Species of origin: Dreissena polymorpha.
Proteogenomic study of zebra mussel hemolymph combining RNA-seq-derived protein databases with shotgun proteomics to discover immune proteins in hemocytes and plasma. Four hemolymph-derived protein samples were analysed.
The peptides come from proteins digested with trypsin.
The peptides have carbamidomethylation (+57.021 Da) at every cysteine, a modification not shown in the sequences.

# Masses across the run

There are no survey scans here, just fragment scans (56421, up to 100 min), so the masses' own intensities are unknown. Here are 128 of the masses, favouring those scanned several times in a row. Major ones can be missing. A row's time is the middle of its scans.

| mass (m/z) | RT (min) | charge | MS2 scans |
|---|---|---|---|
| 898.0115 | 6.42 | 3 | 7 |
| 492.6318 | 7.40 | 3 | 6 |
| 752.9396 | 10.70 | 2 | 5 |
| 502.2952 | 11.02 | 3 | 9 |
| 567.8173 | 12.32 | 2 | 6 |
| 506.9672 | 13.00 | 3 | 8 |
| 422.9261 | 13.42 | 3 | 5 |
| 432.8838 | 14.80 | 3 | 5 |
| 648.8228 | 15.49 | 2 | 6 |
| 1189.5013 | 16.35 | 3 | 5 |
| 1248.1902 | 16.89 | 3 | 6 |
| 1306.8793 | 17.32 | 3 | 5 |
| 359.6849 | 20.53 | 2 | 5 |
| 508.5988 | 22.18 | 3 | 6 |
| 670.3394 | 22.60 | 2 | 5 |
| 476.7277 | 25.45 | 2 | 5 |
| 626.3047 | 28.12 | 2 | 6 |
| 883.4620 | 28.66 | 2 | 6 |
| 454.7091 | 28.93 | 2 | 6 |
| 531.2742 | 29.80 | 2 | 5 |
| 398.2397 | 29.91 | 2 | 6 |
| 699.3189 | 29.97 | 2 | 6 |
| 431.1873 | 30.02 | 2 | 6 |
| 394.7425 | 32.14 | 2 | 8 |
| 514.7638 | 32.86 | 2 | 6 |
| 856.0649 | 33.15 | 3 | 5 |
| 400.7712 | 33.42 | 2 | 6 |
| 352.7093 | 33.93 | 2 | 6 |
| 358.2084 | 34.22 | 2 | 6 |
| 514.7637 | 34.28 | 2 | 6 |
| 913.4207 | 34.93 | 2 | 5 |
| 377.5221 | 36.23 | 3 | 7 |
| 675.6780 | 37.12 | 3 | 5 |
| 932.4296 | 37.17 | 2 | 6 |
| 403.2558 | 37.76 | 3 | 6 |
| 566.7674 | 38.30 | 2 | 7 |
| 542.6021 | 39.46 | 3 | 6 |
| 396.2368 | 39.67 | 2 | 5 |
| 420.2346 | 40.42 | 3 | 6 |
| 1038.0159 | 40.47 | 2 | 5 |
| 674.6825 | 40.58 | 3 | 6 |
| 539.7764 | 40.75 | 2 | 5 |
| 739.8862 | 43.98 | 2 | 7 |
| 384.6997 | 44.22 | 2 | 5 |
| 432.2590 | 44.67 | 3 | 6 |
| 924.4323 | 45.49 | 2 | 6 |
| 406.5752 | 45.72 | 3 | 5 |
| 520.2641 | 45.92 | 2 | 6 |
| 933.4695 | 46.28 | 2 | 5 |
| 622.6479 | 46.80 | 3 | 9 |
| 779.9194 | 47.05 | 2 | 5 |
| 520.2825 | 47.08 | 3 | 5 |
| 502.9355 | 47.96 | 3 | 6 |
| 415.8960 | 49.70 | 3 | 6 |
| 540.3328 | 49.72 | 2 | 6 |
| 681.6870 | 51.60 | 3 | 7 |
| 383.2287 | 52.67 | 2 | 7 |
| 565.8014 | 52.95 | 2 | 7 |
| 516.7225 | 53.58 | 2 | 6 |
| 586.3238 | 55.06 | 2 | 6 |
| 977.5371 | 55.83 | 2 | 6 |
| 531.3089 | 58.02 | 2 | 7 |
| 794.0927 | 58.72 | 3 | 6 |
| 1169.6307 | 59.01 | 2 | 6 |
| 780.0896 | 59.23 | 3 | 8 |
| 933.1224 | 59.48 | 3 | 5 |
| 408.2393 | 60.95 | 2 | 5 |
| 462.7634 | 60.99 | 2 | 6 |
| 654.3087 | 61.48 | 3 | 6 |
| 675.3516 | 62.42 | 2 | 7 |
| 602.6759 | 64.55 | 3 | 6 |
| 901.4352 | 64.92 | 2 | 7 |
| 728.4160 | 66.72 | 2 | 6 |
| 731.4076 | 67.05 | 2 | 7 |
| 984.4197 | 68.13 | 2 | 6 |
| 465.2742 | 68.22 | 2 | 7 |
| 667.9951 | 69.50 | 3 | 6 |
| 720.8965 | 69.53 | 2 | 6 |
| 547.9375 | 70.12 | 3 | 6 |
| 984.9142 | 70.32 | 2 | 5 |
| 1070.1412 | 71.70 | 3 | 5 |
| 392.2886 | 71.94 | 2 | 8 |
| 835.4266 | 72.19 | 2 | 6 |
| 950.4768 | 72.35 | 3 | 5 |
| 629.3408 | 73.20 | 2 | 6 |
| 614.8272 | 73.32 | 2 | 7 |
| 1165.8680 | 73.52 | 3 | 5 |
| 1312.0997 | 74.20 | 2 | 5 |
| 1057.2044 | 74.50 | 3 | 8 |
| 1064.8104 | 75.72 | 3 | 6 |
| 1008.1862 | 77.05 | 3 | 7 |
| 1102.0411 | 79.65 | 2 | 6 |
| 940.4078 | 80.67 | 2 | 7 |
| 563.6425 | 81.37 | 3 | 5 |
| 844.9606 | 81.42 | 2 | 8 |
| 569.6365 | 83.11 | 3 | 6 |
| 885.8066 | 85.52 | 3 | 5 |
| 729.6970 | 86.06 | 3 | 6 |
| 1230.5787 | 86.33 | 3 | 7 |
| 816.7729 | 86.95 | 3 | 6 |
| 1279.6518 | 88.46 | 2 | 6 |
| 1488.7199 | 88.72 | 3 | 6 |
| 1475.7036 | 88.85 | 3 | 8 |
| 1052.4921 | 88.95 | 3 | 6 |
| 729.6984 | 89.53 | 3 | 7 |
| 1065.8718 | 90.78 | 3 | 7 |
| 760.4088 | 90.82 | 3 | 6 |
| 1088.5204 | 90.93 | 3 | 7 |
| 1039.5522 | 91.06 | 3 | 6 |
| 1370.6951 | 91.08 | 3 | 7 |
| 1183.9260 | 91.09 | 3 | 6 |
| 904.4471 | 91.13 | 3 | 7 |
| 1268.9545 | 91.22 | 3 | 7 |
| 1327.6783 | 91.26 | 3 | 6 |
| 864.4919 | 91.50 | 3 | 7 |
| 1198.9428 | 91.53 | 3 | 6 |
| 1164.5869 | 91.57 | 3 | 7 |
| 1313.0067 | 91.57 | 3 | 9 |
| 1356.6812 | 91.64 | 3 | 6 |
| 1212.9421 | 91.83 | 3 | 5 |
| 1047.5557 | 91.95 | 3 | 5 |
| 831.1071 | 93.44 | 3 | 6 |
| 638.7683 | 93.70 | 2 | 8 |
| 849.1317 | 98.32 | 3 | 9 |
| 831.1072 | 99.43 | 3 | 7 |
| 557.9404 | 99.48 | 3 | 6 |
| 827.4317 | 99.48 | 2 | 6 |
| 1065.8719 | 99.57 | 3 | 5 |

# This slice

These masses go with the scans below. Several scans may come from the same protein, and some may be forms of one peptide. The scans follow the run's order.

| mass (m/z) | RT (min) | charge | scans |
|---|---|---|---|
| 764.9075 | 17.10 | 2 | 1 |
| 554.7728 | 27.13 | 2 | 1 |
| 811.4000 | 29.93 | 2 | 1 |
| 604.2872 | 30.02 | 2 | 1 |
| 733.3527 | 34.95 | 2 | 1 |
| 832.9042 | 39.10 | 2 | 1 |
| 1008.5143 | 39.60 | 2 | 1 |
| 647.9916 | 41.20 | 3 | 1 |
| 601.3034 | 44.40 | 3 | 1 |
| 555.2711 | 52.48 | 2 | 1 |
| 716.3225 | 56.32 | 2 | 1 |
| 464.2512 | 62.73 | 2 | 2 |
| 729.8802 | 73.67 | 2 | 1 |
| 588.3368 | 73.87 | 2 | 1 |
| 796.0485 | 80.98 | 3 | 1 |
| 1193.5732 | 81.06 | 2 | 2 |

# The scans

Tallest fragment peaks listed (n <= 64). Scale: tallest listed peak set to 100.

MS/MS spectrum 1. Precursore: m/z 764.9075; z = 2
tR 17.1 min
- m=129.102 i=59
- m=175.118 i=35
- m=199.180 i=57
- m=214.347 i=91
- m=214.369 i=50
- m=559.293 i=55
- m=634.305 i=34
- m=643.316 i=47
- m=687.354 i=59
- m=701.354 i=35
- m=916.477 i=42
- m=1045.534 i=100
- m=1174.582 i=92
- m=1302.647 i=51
Explained peaks: y1 +R (175.118) | y4 +QQQ (559.293) | y5 +Q (687.354) | y8 +ETK (1045.534) | y9 +E (1174.582) | y10 +Q (1302.647) | y10-NH3^2 (643.316) | a2 (199.180)
Top hit: LLQEETKQQQQR
Chance of being right: 99%
Lower-ranked matches: -
Protein: AAA+ ATPase domain-containing protein (DPMN_129490, A0A9D4JYB0)

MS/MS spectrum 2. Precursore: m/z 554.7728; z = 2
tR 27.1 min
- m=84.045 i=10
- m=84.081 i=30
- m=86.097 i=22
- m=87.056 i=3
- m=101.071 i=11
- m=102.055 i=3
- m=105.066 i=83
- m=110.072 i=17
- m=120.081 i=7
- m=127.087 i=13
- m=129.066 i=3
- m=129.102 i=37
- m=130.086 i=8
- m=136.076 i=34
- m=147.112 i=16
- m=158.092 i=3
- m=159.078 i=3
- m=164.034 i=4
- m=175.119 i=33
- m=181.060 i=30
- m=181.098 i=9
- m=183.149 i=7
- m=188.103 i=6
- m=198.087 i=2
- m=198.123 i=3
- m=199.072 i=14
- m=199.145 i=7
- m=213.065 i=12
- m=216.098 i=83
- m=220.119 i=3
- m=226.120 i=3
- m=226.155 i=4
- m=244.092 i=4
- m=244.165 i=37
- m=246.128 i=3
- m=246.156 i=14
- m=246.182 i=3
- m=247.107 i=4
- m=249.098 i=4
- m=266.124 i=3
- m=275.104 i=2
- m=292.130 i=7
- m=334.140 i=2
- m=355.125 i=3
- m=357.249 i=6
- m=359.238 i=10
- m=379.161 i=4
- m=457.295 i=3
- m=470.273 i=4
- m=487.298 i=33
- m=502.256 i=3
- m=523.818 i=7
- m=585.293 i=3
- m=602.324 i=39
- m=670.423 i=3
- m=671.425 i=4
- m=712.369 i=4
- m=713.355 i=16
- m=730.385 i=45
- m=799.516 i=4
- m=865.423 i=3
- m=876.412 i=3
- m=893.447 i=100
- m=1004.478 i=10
Explained peaks: y1 +R (175.119) | y2 +A (246.156) | y3 +L (359.238) | y4 +Q (487.298) | y5 +D (602.324) | y6 +Q (730.385) | y7 +Y (893.447) | b2 +SQ (216.098) | b3 +Y (379.161) | y1-NH3 (158.092) | y4-NH3 (470.273) | y5-NH3 (585.293) | y6-H2O (712.369) | y6-NH3 (713.355) | y7-NH3 (876.412) | y8-NH3 (1004.478) | y8-H2O^2 (502.256) | b2-H2O (198.087) | b2-NH3 (199.072) | a2 (188.103) | internal QD (244.092) | internal QY (292.130) | Q-NH3 immonium (84.045) | L/I immonium (86.097) | Q immonium (101.071) | Y immonium (136.076)
Top hit: SQYQDQLAR
Chance of being right: 99%
Lower-ranked matches: -
Protein: AAA+ ATPase domain-containing protein (DPMN_129490, A0A9D4JYB0)

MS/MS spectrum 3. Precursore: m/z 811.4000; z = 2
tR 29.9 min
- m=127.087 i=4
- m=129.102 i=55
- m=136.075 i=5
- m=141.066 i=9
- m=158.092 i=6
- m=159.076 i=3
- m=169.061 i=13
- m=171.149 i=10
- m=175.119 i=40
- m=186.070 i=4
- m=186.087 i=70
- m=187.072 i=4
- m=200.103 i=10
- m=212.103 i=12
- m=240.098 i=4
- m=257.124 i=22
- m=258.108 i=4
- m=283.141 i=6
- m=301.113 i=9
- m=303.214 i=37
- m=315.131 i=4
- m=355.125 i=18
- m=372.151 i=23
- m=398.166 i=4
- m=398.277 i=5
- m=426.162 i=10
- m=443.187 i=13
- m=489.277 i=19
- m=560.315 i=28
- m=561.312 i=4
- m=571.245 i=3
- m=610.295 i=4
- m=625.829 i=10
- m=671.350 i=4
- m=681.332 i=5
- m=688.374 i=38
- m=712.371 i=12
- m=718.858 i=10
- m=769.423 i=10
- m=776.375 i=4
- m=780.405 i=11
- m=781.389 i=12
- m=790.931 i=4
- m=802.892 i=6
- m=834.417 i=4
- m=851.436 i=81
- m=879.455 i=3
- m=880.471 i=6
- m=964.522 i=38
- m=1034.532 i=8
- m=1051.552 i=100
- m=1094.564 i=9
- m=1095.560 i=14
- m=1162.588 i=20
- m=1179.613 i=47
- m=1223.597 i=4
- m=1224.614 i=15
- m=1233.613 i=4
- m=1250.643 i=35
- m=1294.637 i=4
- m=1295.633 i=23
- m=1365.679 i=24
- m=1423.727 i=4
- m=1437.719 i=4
Explained peaks: y1 +R (175.119) | y2 +K (303.214) | y4 +GE (489.277) | y5 +A (560.315) | y6 +Q (688.374) | y7 +Y (851.436) | y8 +L (964.522) | y9 +S (1051.552) | y10 +Q (1179.613) | y11 +A (1250.643) | y11^2 (625.829) | y12 +D (1365.679) | y13^2 +A (718.858) | b2 +AN (186.087) | b3 +A (257.124) | b4 +D (372.151) | b5 +A (443.187) | b6 +Q (571.245) | y6-NH3 (671.350) | y7-NH3 (834.417) | y9-NH3 (1034.532) | y10-NH3 (1162.588) | y11-NH3 (1233.613) | b2-NH3 (169.061) | b3-NH3 (240.098) | b4-NH3 (355.125) | b5-NH3 (426.162) | a2 (158.092) | precursor-NH3^2 (802.892) | internal AD-CO (159.076) | internal AD (187.072) | internal AQ (200.103) | internal ADA (258.108) | internal NAD (301.113) | internal DAQ (315.131) | Y immonium (136.075)
Top hit: ANADAQSLYQAGEKR
Chance of being right: 99%
Lower-ranked matches: -
Protein: Annexin (DPMN_025094, A0A9D4LQG7)
Probable co-eluting peptide: VVKAESQVVAGTNYR, 2+, precursor 810.94. Ions: b4 (398.277) | y5 (610.295) | y6 (681.332) | y7 (780.405) | y10 (1094.564) | y11 (1223.597) | y12 (1294.637)

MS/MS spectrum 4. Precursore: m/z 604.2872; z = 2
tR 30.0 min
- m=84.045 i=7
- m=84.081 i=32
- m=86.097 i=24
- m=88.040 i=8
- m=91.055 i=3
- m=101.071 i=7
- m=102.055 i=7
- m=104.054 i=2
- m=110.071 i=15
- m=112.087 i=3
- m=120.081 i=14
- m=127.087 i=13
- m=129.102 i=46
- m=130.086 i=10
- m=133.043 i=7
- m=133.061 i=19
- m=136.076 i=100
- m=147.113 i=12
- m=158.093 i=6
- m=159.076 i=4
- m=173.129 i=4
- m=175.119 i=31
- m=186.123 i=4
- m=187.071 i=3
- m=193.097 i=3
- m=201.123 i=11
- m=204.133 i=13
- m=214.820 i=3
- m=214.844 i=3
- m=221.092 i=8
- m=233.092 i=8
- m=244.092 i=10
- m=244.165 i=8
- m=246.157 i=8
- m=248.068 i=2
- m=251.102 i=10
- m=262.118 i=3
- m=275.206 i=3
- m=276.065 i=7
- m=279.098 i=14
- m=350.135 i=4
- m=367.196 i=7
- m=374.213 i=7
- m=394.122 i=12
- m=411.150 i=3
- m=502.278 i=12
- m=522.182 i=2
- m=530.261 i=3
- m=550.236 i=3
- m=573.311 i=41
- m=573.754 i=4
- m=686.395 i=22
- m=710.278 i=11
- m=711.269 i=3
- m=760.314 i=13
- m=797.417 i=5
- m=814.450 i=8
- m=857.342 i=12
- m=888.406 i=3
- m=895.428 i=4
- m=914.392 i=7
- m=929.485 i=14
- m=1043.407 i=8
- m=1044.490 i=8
Explained peaks: y1 +R (175.119) | y2 +A (246.157) | y3 +Q (374.213) | y4 +Q (502.278) | y5 +A (573.311) | y6 +L (686.395) | y7 +Q (814.450) | y8 +D (929.485) | y9 +D (1044.490) | b2 +YD (279.098) | b3 +D (394.122) | b4 +Q (522.182) | y1-NH3 (158.093) | y7-NH3 (797.417) | a2 (251.102) | internal DQ (244.092) | Q-NH3 immonium (84.045) | L/I immonium (86.097) | D immonium (88.040) | Q immonium (101.071) | R-NH3 immonium (112.087) | Y immonium (136.076)
Top hit: YDDQLAQQAR
Chance of being right: 99%
Lower-ranked matches: -
Protein: AAA+ ATPase domain-containing protein (DPMN_129490, A0A9D4JYB0)
Probable co-eluting peptide: YGEFCQCSR, 2+, precursor 603.74. Ions: b2 (221.092) | b3 (350.135) | y4 (550.236) | y6 (857.342) | y8 (1043.407)

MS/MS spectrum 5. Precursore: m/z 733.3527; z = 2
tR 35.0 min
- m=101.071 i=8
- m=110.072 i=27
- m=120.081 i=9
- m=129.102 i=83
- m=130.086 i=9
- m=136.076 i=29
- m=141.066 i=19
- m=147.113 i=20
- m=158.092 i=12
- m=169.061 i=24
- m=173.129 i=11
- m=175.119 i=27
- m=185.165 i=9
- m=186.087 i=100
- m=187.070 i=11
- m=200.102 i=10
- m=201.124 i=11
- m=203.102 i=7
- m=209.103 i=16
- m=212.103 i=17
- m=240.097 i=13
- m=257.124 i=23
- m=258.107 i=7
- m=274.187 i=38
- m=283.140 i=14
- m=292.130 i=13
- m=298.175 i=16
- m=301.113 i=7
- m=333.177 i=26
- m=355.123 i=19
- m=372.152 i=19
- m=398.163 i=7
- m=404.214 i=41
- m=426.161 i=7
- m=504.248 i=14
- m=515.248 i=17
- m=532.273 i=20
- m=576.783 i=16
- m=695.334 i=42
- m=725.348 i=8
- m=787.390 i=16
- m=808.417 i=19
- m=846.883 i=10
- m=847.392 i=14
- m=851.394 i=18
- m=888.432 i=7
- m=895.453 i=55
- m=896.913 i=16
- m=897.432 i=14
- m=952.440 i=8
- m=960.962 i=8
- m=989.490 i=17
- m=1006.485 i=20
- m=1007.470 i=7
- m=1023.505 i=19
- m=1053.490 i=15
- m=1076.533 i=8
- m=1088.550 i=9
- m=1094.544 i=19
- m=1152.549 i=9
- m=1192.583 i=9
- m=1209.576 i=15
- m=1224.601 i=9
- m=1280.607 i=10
Against scan 3, the neutral mass is about 156.09 Da lighter. Recurring here: that scan's b2, b3 and b4. Moved by the same mass: that scan's y4 to 333.177 (y3 here), y5 to 404.214 (y4 here), y6 to 532.273 (y5 here), y7 to 695.334 (y6 here), y8 to 808.417 (y7 here).
Explained peaks: y1 +K (147.113) | y3 +GE (333.177) | y4 +A (404.214) | y5 +Q (532.273) | y6 +Y (695.334) | y7 +L (808.417) | y8 +S (895.453) | y9 +Q (1023.505) | y10 +A (1094.544) | y11 +D (1209.576) | y12 +A (1280.607) | b2 +AN (186.087) | b3 +A (257.124) | b4 +D (372.152) | y1-H2O (129.102) | y1-NH3 (130.086) | y5-NH3 (515.248) | y9-NH3 (1006.485) | y10-H2O (1076.533) | b2-NH3 (169.061) | b3-NH3 (240.097) | b4-NH3 (355.123) | b5-NH3 (426.161) | a2 (158.092) | internal SL-CO (173.129) | internal AD (187.070) | internal AQ (200.102) | internal SL (201.124) | internal ADA (258.107) | internal YQ (292.130) | internal NAD (301.113) | Q immonium (101.071) | Y immonium (136.076)
Top hit: ANADAQSLYQAGEK
Chance of being right: 99%
Lower-ranked matches: -
Protein: Annexin (DPMN_025094, A0A9D4LQG7)

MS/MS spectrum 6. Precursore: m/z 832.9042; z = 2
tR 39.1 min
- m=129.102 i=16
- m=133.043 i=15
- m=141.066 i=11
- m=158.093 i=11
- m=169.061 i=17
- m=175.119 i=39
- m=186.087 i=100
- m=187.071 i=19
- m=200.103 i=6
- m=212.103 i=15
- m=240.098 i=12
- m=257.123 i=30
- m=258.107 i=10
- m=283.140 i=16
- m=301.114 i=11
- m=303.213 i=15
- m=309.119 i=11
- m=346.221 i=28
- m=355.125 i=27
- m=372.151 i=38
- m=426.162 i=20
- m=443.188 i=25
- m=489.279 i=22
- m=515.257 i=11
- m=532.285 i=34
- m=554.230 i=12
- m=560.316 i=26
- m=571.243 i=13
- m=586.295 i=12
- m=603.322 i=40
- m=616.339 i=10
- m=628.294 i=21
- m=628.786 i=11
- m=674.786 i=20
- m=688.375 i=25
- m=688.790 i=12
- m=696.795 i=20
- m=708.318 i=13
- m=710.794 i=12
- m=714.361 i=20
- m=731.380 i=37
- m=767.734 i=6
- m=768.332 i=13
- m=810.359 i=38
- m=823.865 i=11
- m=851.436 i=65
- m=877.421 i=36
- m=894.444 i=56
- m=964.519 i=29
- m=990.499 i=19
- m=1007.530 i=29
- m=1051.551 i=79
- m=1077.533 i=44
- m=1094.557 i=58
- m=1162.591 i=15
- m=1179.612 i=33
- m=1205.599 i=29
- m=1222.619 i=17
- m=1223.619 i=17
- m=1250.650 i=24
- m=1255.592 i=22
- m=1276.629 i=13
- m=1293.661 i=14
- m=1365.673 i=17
Against scan 3, this peptide measures about 43.01 Da heavier. The peaks in common include that scan's b2, b3, b4, b5, b6 and y1. Shifted by that mass: that scan's y2 to 346.221, y4 to 532.285, y5 to 603.322, y6 to 731.380, y7 to 894.444.
Explained peaks: y1 +R (175.119) | y2 +K(carb) (346.221) | y4 +GE (532.285) | y5 +A (603.322) | y6 +Q (731.380) | y7 +Y (894.444) | y8 +L (1007.530) | y9 +S (1094.557) | y10 +Q (1222.619) | y11 +A (1293.661) | b2 +AN (186.087) | b3 +A (257.123) | b4 +D (372.151) | b5 +A (443.188) | b6 +Q (571.243) | y4-NH3 (515.257) | y5-NH3 (586.295) | y6-NH3 (714.361) | y7-NH3 (877.421) | y8-NH3 (990.499) | y9-NH3 (1077.533) | y10-NH3 (1205.599) | y11-NH3 (1276.629) | b2-NH3 (169.061) | b3-NH3 (240.098) | b4-NH3 (355.125) | b5-NH3 (426.162) | a2 (158.093) | internal AD (187.071) | internal AQ (200.103) | internal ADA (258.107) | internal NAD (301.114) | y10 M+1 (1223.619)
Top hit: ANADAQSLYQAGEK(carb)R
Chance of being right: 85%
Lower-ranked matches: -
Protein: Annexin (DPMN_025094, A0A9D4LQG7)

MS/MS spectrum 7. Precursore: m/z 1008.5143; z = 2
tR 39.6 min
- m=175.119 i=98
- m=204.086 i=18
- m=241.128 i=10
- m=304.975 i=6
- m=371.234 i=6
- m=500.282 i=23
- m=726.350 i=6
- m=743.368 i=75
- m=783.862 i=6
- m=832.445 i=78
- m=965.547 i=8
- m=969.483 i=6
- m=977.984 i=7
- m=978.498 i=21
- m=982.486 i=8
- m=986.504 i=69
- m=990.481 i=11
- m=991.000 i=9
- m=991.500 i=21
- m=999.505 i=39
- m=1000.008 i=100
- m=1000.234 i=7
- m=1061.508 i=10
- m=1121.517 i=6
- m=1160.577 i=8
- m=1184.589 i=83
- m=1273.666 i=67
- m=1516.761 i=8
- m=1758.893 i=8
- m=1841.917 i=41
Explained peaks: y1 +R (175.119) | y7 (832.445) | y9 +ND (1061.508) | y10 +V (1160.577) | y11 +I (1273.666) | y13 +QD (1516.761) | y15 +LE (1758.893) | b3 +TRL (371.234) | b4 +E (500.282) | b6 +QD (743.368) | b10 (1184.589) | b16 (1841.917) | b2-NH3 (241.128) | b6-NH3 (726.350) | precursor-H2O^2 (999.505) | precursor-NH3^2 (1000.008)
Top hit: TRLEQDIVNDTSGHFKR
Chance of being right: 99%
Lower-ranked matches: -
Protein: Annexin (DPMN_025094, A0A9D4LQG7)

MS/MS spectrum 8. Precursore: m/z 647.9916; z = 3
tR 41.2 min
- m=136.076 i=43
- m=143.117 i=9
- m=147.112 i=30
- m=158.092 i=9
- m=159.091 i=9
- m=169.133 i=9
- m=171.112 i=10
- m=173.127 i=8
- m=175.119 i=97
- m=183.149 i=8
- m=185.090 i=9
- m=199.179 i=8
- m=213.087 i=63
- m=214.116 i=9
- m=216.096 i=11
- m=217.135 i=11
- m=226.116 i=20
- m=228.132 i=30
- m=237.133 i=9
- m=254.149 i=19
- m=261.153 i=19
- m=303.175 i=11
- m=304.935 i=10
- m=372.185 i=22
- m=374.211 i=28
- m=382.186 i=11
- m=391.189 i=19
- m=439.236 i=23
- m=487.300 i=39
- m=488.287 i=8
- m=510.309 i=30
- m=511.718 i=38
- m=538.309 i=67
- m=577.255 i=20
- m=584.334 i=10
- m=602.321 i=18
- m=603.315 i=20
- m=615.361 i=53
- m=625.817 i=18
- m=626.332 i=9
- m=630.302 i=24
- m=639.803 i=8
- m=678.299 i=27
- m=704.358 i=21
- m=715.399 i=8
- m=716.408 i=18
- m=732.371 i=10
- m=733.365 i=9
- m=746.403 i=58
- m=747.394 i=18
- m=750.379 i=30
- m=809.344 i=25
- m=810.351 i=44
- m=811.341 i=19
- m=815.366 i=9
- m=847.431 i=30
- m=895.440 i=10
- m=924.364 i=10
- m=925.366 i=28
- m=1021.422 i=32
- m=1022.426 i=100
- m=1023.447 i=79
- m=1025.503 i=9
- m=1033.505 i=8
Explained peaks: y1 +R (175.119) | y2 +Q (303.175) | y3 +A (374.211) | y4 +L (487.300) | y5 +Q (615.361) | y6 +M (746.403) | y7 +T (847.431) | y9 +DA (1033.505) | b4 (439.236) | b5 +V (538.309) | b7 +PD (750.379) | y1-NH3 (158.092) | b2-NH3 (237.133) | b7-H2O (732.371) | b7-NH3 (733.365) | a5 (510.309)
Top hit: RPANVPDTGDATMQLAQR as its M+1 isotope
Chance of being right: 99%
Lower-ranked matches: -
Protein: Uncharacterized protein (DPMN_041603, A0A9D4HW75)

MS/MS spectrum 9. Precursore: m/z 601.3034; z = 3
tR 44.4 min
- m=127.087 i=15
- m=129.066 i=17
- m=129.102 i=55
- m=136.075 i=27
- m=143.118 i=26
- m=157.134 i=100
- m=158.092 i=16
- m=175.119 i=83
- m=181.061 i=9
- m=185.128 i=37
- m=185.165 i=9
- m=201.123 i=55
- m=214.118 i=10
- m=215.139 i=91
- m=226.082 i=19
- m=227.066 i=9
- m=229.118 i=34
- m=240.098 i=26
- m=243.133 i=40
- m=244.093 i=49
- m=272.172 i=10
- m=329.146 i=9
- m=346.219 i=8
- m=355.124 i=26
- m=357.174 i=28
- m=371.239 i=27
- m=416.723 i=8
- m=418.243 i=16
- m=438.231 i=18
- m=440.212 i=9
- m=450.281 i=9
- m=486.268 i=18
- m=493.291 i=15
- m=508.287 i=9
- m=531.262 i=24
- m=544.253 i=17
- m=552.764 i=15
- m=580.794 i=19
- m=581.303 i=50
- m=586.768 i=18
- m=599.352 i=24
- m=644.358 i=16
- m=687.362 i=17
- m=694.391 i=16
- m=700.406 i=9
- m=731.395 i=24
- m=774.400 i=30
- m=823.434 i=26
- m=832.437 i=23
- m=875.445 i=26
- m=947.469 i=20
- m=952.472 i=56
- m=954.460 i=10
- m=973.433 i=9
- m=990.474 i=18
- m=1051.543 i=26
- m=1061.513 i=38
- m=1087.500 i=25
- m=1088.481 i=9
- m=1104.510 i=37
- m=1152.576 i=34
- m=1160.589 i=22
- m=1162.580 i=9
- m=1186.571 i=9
Explained peaks: y1 +R (175.119) | y2 +K(carb) (346.219) | y3 +F (493.291) | y5 +GH (687.362) | y6 +S (774.400) | y7 +T (875.445) | y7^2 (438.231) | y8 +D (990.474) | y9 +N (1104.510) | y9^2 (552.764) | b2 +LE (243.133) | y1-NH3 (158.092) | y8-NH3 (973.433) | y9-NH3 (1087.500) | y9-NH3^2 (544.253) | y10-NH3 (1186.571) | a2 (215.139) | internal VND (329.146) | internal QDI (357.174)
Top hit: LEQDIVNDTSGHFK(carb)R
Chance of being right: 80%
Lower-ranked matches: -
Protein: Annexin (DPMN_025094, A0A9D4LQG7), if the peptide is right

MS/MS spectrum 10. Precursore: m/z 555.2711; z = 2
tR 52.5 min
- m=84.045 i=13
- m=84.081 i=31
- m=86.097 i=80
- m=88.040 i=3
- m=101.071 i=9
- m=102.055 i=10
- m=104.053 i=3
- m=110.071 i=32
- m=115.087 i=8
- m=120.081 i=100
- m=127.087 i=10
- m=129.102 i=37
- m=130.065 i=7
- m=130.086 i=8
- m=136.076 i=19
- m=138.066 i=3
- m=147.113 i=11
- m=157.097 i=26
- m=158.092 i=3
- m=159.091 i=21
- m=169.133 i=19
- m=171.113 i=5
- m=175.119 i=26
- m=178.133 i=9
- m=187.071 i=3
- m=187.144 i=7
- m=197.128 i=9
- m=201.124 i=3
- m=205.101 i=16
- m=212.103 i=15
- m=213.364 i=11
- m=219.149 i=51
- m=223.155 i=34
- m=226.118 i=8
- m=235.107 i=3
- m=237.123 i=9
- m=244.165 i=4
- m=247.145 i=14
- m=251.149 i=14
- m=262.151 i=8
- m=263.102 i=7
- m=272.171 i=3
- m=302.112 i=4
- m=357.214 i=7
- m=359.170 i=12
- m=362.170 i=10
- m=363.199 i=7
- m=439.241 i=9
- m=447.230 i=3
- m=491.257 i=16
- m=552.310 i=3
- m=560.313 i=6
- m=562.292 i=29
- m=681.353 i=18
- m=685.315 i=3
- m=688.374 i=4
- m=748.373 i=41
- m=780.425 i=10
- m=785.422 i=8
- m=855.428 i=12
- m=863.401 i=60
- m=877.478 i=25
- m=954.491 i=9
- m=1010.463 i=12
Explained peaks: y1 +R (175.119) | y2 +S (262.151) | y3 +T (363.199) | y4 +Q (491.257) | y5 +A (562.292) | y6 +W (748.373) | y7 +D (863.401) | y8 +F (1010.463) | b2 +VF (247.145) | b3 +D (362.170) | y1-NH3 (158.092) | a2 (219.149) | Q-NH3 immonium (84.045) | D immonium (88.040) | Q immonium (101.071) | F immonium (120.081) | W immonium (159.091)
Top hit: VFDWAQTSR
Chance of being right: 99%
Lower-ranked matches: -
Protein: AAA+ ATPase domain-containing protein (DPMN_129490, A0A9D4JYB0)

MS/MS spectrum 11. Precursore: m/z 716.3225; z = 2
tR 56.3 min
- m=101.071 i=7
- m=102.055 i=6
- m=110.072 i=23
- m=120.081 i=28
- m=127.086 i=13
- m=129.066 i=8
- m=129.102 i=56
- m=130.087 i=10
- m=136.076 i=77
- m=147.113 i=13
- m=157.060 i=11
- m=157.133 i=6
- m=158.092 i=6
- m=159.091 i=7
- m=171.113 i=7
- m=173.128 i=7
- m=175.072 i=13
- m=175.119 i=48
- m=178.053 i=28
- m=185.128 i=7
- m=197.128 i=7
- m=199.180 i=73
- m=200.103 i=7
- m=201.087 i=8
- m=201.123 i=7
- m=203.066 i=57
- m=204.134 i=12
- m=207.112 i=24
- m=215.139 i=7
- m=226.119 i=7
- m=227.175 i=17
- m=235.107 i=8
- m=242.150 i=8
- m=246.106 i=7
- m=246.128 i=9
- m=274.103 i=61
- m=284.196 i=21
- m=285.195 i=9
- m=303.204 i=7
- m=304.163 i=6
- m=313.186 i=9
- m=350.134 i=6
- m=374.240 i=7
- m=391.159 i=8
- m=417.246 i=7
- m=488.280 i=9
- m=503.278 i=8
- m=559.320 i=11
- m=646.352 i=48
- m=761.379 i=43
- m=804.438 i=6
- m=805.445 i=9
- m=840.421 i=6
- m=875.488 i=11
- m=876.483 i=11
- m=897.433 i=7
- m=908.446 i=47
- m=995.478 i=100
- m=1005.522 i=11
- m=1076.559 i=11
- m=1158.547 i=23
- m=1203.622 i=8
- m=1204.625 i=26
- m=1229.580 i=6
Explained peaks: y1 +R (175.119) | y2 +E (304.163) | y3 +L (417.246) | y4 +A (488.280) | y5 +A (559.320) | y6 +S (646.352) | y7 +D (761.379) | y8 +F (908.446) | y9 +S (995.478) | y10 +Y (1158.547) | y11 +A (1229.580) | b2 +SD (203.066) | b3 +A (274.103) | y1-NH3 (158.092) | a2 (175.072) | a3 (246.106) | internal AL-CO (157.133) | internal AL (185.128) | internal AY-CO (207.112) | internal AY (235.107) | internal DAY (350.134) | E immonium (102.055) | F immonium (120.081) | Y immonium (136.076)
Top hit: SDAYSFDSAALER
Chance of being right: 99%
Lower-ranked matches: -
Protein: AAA+ ATPase domain-containing protein (DPMN_129490, A0A9D4JYB0)
Probable co-eluting peptide: LIGAAEATSIEAVGK, 2+, precursor 715.40. Ions: y1 (147.113) | y2 (204.134) | b2 (227.175) | b3 (284.196) | y3 (303.204) | y4 (374.240) | y9 (875.488) | y13 (1203.622)

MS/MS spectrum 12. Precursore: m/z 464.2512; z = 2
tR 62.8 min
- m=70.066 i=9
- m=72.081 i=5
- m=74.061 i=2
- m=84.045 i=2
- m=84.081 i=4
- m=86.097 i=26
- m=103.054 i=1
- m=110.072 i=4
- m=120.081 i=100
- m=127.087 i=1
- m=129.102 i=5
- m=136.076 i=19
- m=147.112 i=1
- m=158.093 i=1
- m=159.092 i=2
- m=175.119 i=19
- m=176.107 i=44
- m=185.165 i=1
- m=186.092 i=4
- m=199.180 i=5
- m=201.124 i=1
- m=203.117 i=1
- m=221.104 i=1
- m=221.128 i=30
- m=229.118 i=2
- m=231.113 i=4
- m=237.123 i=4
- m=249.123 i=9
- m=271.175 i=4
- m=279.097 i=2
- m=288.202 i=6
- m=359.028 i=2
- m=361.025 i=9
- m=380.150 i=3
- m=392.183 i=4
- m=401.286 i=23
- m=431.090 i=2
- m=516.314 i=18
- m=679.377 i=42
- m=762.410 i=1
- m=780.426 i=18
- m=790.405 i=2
Explained peaks: y1 +R (175.119) | y2 +L (288.202) | y3 +L (401.286) | y4 +D (516.314) | y5 +Y (679.377) | y6 +T (780.426) | b2 +FT (249.123) | y1-NH3 (158.093) | y2-NH3 (271.175) | y6-H2O (762.410) | b2-H2O (231.113) | a2 (221.128) | internal DL-CO (201.124) | internal DL (229.118) | internal YD (279.097) | internal YDL (392.183) | T immonium (74.061) | L/I immonium (86.097) | F immonium (120.081) | Y immonium (136.076)
Top hit: FTYDLLR
Chance of being right: 99%
Lower-ranked matches: -
Protein: Uncharacterized protein (DPMN_041603, A0A9D4HW75)

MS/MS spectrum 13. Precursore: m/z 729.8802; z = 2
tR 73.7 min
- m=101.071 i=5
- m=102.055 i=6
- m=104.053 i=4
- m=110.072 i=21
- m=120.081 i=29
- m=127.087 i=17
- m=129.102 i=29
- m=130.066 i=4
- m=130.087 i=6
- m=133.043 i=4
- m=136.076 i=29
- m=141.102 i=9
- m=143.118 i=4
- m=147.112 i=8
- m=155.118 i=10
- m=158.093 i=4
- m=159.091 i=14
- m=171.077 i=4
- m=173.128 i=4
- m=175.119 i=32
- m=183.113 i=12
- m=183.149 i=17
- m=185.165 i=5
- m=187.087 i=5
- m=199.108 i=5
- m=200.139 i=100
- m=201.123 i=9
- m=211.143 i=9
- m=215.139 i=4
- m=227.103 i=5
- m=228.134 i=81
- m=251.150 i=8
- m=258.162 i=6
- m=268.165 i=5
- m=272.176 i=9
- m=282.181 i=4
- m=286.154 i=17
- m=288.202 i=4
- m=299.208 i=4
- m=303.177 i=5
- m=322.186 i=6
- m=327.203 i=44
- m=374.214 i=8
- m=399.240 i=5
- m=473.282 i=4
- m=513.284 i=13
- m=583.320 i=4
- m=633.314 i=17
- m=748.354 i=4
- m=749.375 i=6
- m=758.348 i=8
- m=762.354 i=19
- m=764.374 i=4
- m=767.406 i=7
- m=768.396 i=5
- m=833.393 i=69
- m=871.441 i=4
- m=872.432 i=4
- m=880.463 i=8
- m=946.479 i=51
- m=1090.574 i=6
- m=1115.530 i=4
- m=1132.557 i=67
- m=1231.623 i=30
Explained peaks: y1 +R (175.119) | y2 +Q (303.177) | y3 +A (374.214) | y4 +V (473.282) | y5 +C (633.314) | y6 +E (762.354) | y7 +A (833.393) | y8 +I (946.479) | y9 +W (1132.557) | y10 +V (1231.623) | b2 +NI (228.134) | b3 +V (327.203) | b4 +W (513.284) | y1-NH3 (158.093) | y2-NH3 (286.154) | y9-NH3 (1115.530) | a2 (200.139) | a3 (299.208) | internal IVW (399.240) | Q immonium (101.071) | E immonium (102.055) | C(cam) immonium (133.043) | W immonium (159.091)
Top hit: NIVWIAECVAQR
Chance of being right: 99%
Lower-ranked matches: -
Protein: V-type proton ATPase subunit (DPMN_193103, A0A9D4B7X2)

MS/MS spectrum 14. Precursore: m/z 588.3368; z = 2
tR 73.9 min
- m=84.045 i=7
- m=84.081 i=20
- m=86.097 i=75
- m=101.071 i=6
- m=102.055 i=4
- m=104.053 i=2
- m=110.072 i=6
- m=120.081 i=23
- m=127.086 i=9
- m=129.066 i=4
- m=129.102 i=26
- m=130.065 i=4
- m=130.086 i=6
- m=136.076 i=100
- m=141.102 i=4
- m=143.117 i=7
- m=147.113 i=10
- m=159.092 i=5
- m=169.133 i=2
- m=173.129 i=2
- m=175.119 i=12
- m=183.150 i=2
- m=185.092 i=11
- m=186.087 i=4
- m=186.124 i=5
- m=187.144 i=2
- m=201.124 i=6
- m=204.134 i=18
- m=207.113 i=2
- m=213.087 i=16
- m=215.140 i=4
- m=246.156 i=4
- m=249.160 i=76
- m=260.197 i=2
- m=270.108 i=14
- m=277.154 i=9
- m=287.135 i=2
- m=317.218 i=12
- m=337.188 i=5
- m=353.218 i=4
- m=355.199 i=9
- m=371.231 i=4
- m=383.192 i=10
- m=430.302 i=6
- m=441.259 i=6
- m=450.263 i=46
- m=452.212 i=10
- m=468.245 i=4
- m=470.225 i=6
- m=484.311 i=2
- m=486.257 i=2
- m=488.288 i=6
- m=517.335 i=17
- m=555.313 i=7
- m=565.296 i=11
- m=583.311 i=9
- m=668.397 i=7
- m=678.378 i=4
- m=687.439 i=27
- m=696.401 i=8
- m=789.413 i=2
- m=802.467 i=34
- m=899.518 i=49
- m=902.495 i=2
Explained peaks: y1 +K (147.113) | y2 +G (204.134) | y3 +L (317.218) | y4 +L (430.302) | y5 +S (517.335) | y7 +GL (687.439) | y8 +D (802.467) | y9 +P (899.518) | y9^2 (450.263) | b2 +LY (277.154) | y1-H2O (129.102) | y1-NH3 (130.086) | y2-H2O (186.124) | y9-H2O^2 (441.259) | a2 (249.160) | internal LS-CO (173.129) | internal PD-CO (185.092) | internal LS (201.124) | internal PD (213.087) | internal PDG (270.108) | internal GLSL (371.231) | internal PDGL (383.192) | internal PDGLS (470.225) | internal PDGLSL (583.311) | K-NH3 immonium (84.081) | L/I immonium (86.097) | Y immonium (136.076)
Top hit: LYPDGLSLLGK
Chance of being right: 99%
Lower-ranked matches: -
Protein: V-type proton ATPase subunit (DPMN_193103, A0A9D4B7X2)

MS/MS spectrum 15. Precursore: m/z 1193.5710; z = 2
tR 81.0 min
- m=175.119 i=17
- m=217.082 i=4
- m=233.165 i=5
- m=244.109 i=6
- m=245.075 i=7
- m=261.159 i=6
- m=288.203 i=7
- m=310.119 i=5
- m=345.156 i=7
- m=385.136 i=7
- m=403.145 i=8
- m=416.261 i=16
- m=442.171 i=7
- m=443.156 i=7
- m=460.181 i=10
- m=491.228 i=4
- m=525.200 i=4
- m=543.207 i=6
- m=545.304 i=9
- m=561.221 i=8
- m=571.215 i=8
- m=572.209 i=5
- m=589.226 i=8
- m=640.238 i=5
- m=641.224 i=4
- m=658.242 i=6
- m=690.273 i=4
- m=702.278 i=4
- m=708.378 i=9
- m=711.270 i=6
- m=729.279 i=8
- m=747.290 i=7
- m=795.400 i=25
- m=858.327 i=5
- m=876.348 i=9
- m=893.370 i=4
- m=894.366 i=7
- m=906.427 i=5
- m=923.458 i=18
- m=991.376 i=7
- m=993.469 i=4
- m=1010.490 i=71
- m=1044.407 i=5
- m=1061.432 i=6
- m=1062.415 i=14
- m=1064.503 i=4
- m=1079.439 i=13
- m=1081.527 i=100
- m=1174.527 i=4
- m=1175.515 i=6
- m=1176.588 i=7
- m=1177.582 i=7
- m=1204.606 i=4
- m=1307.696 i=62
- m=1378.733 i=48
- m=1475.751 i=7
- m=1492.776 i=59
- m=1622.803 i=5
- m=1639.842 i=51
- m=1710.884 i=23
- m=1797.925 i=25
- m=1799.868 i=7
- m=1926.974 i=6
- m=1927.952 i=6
Explained peaks: y1 +R (175.119) | y2 +L (288.203) | y3 +Q (416.261) | y4 +E (545.304) | y6 +SY (795.400) | y7 +Q (923.458) | y8 +S (1010.490) | y9 +A (1081.527) | y11 +IL (1307.696) | y12 +A (1378.733) | y13 +N (1492.776) | y14 +F (1639.842) | y15 +A (1710.884) | y16 +S (1797.925) | b2 +WG (244.109) | b3 +T (345.156) | b4 +D (460.181) | b5 +E (589.226) | b7 +SA (747.290) | b8 +F (894.366) | b10 +NA (1079.439) | y7-NH3 (906.427) | y8-NH3 (993.469) | y9-NH3 (1064.503) | y10-NH3 (1177.582) | y13-NH3 (1475.751) | b4-H2O (442.171) | b5-H2O (571.215) | b6-H2O (658.242) | b7-H2O (729.279) | b8-H2O (876.348) | b9-NH3 (991.376) | b10-H2O (1061.432) | b10-NH3 (1062.415) | b11-H2O (1174.527) | internal TD (217.082) | internal DE (245.075) | internal GTDE (403.145)
Top hit: WGTDESAFNAILASQSYEQLR
Chance of being right: 99%
Lower-ranked matches: -
Protein: Annexin (DPMN_025094, A0A9D4LQG7)

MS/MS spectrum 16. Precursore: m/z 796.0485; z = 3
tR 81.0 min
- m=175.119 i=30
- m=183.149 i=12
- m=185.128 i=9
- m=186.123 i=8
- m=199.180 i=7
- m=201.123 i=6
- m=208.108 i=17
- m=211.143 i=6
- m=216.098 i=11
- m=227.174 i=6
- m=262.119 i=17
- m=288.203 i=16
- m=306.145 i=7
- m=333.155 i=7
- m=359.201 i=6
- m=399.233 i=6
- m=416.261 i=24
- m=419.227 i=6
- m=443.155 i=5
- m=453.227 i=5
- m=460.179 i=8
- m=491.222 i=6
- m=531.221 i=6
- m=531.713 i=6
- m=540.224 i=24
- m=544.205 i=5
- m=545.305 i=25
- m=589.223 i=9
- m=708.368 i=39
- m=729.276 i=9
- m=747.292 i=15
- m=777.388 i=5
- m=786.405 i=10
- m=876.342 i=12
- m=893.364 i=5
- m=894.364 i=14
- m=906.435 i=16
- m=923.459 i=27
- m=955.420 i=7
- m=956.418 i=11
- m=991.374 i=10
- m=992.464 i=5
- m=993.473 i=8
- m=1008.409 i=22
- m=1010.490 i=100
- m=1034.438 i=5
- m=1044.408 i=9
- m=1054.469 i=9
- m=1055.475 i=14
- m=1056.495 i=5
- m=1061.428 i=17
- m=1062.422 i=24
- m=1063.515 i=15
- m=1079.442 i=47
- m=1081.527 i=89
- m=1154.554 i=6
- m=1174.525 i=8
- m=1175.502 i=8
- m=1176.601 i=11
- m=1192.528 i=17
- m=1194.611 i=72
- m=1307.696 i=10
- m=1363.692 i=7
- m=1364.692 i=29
The same neutral mass as scan 15, in a different charge state and at about the same time. Recurring here: that scan's y1, y2, y3, y4, y7, y8, y9 and y11.
Explained peaks: y1 +R (175.119) | y2 +L (288.203) | y3 +Q (416.261) | y4 +E (545.305) | y5 +Y (708.368) | y7 +QS (923.459) | y8 +S (1010.490) | y9 +A (1081.527) | y10 +L (1194.611) | y11 +I (1307.696) | b4 (460.179) | b5 +E (589.223) | b7 +SA (747.292) | b8 +F (894.364) | b9 +N (1008.409) | b10 +A (1079.442) | b11 +I (1192.528) | y3-NH3 (399.233) | y6-H2O (777.388) | y7-NH3 (906.435) | y7-H2O^2 (453.227) | y9-H2O (1063.515) | y10-H2O (1176.601) | b9-NH3 (991.374) | b10-H2O (1061.428) | b10-NH3 (1062.422) | b11-H2O (1174.525) | b11-NH3 (1175.502) | internal AI (185.128) | internal IL-CO (199.180) | internal SQ (216.098) | internal IL (227.174) | internal FN (262.119) | internal SAF (306.145) | internal AFN (333.155)
Top hit: WGTDESAFNAILASQSYEQLR
Chance of being right: 99%
Lower-ranked matches: -
Protein: Annexin (DPMN_025094, A0A9D4LQG7)

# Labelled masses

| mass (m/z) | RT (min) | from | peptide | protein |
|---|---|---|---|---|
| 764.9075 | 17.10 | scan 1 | LLQEETKQQQQR | AAA+ ATPase domain-containing protein (A0A9D4JYB0) |
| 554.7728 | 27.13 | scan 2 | SQYQDQLAR | AAA+ ATPase domain-containing protein (A0A9D4JYB0) |
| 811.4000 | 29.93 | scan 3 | ANADAQSLYQAGEKR | Annexin (A0A9D4LQG7) |
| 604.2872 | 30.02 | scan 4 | YDDQLAQQAR | AAA+ ATPase domain-containing protein (A0A9D4JYB0) |
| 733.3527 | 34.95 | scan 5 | ANADAQSLYQAGEK | Annexin (A0A9D4LQG7) |
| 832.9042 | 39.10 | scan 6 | ANADAQSLYQAGEK(carb)R | Annexin (A0A9D4LQG7) |
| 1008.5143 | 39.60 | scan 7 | TRLEQDIVNDTSGHFKR | Annexin (A0A9D4LQG7) |
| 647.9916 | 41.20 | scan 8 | RPANVPDTGDATMQLAQR as its M+1 isotope | Uncharacterized protein (A0A9D4HW75) |
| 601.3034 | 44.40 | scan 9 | LEQDIVNDTSGHFK(carb)R (uncertain) | Annexin (A0A9D4LQG7), if the peptide is right |
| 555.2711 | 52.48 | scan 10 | VFDWAQTSR | AAA+ ATPase domain-containing protein (A0A9D4JYB0) |
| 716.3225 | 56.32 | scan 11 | SDAYSFDSAALER | AAA+ ATPase domain-containing protein (A0A9D4JYB0) |
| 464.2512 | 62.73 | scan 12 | FTYDLLR | Uncharacterized protein (A0A9D4HW75) |
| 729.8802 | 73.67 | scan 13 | NIVWIAECVAQR | V-type proton ATPase subunit (A0A9D4B7X2) |
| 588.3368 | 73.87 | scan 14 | LYPDGLSLLGK | V-type proton ATPase subunit (A0A9D4B7X2) |
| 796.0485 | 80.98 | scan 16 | WGTDESAFNAILASQSYEQLR | Annexin (A0A9D4LQG7) |
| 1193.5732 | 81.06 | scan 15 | WGTDESAFNAILASQSYEQLR | Annexin (A0A9D4LQG7) |

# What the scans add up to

- Scans 1, 2, 4, 10 and 11: 5 peptides of AAA+ ATPase domain-containing protein (DPMN_129490, A0A9D4JYB0). These scans cover residues 40-52, 113-133, 136-145 and 390-398 of its 602 residues.
- Scans 3, 5, 6, 7, 15 and 16: 4 peptides of Annexin (DPMN_025094, A0A9D4LQG7). These scans cover residues 378-394 and 415-450 of its 483 residues. Scan 9 may belong here too.
- Scans 8 and 12: 2 peptides of Uncharacterized protein (DPMN_041603, A0A9D4HW75). These scans cover residues 101-125 of its 237 residues.
- Scans 13 and 14: 2 peptides of V-type proton ATPase subunit (DPMN_193103, A0A9D4B7X2). These scans cover residues 247-257 and 328-339 of its 351 residues.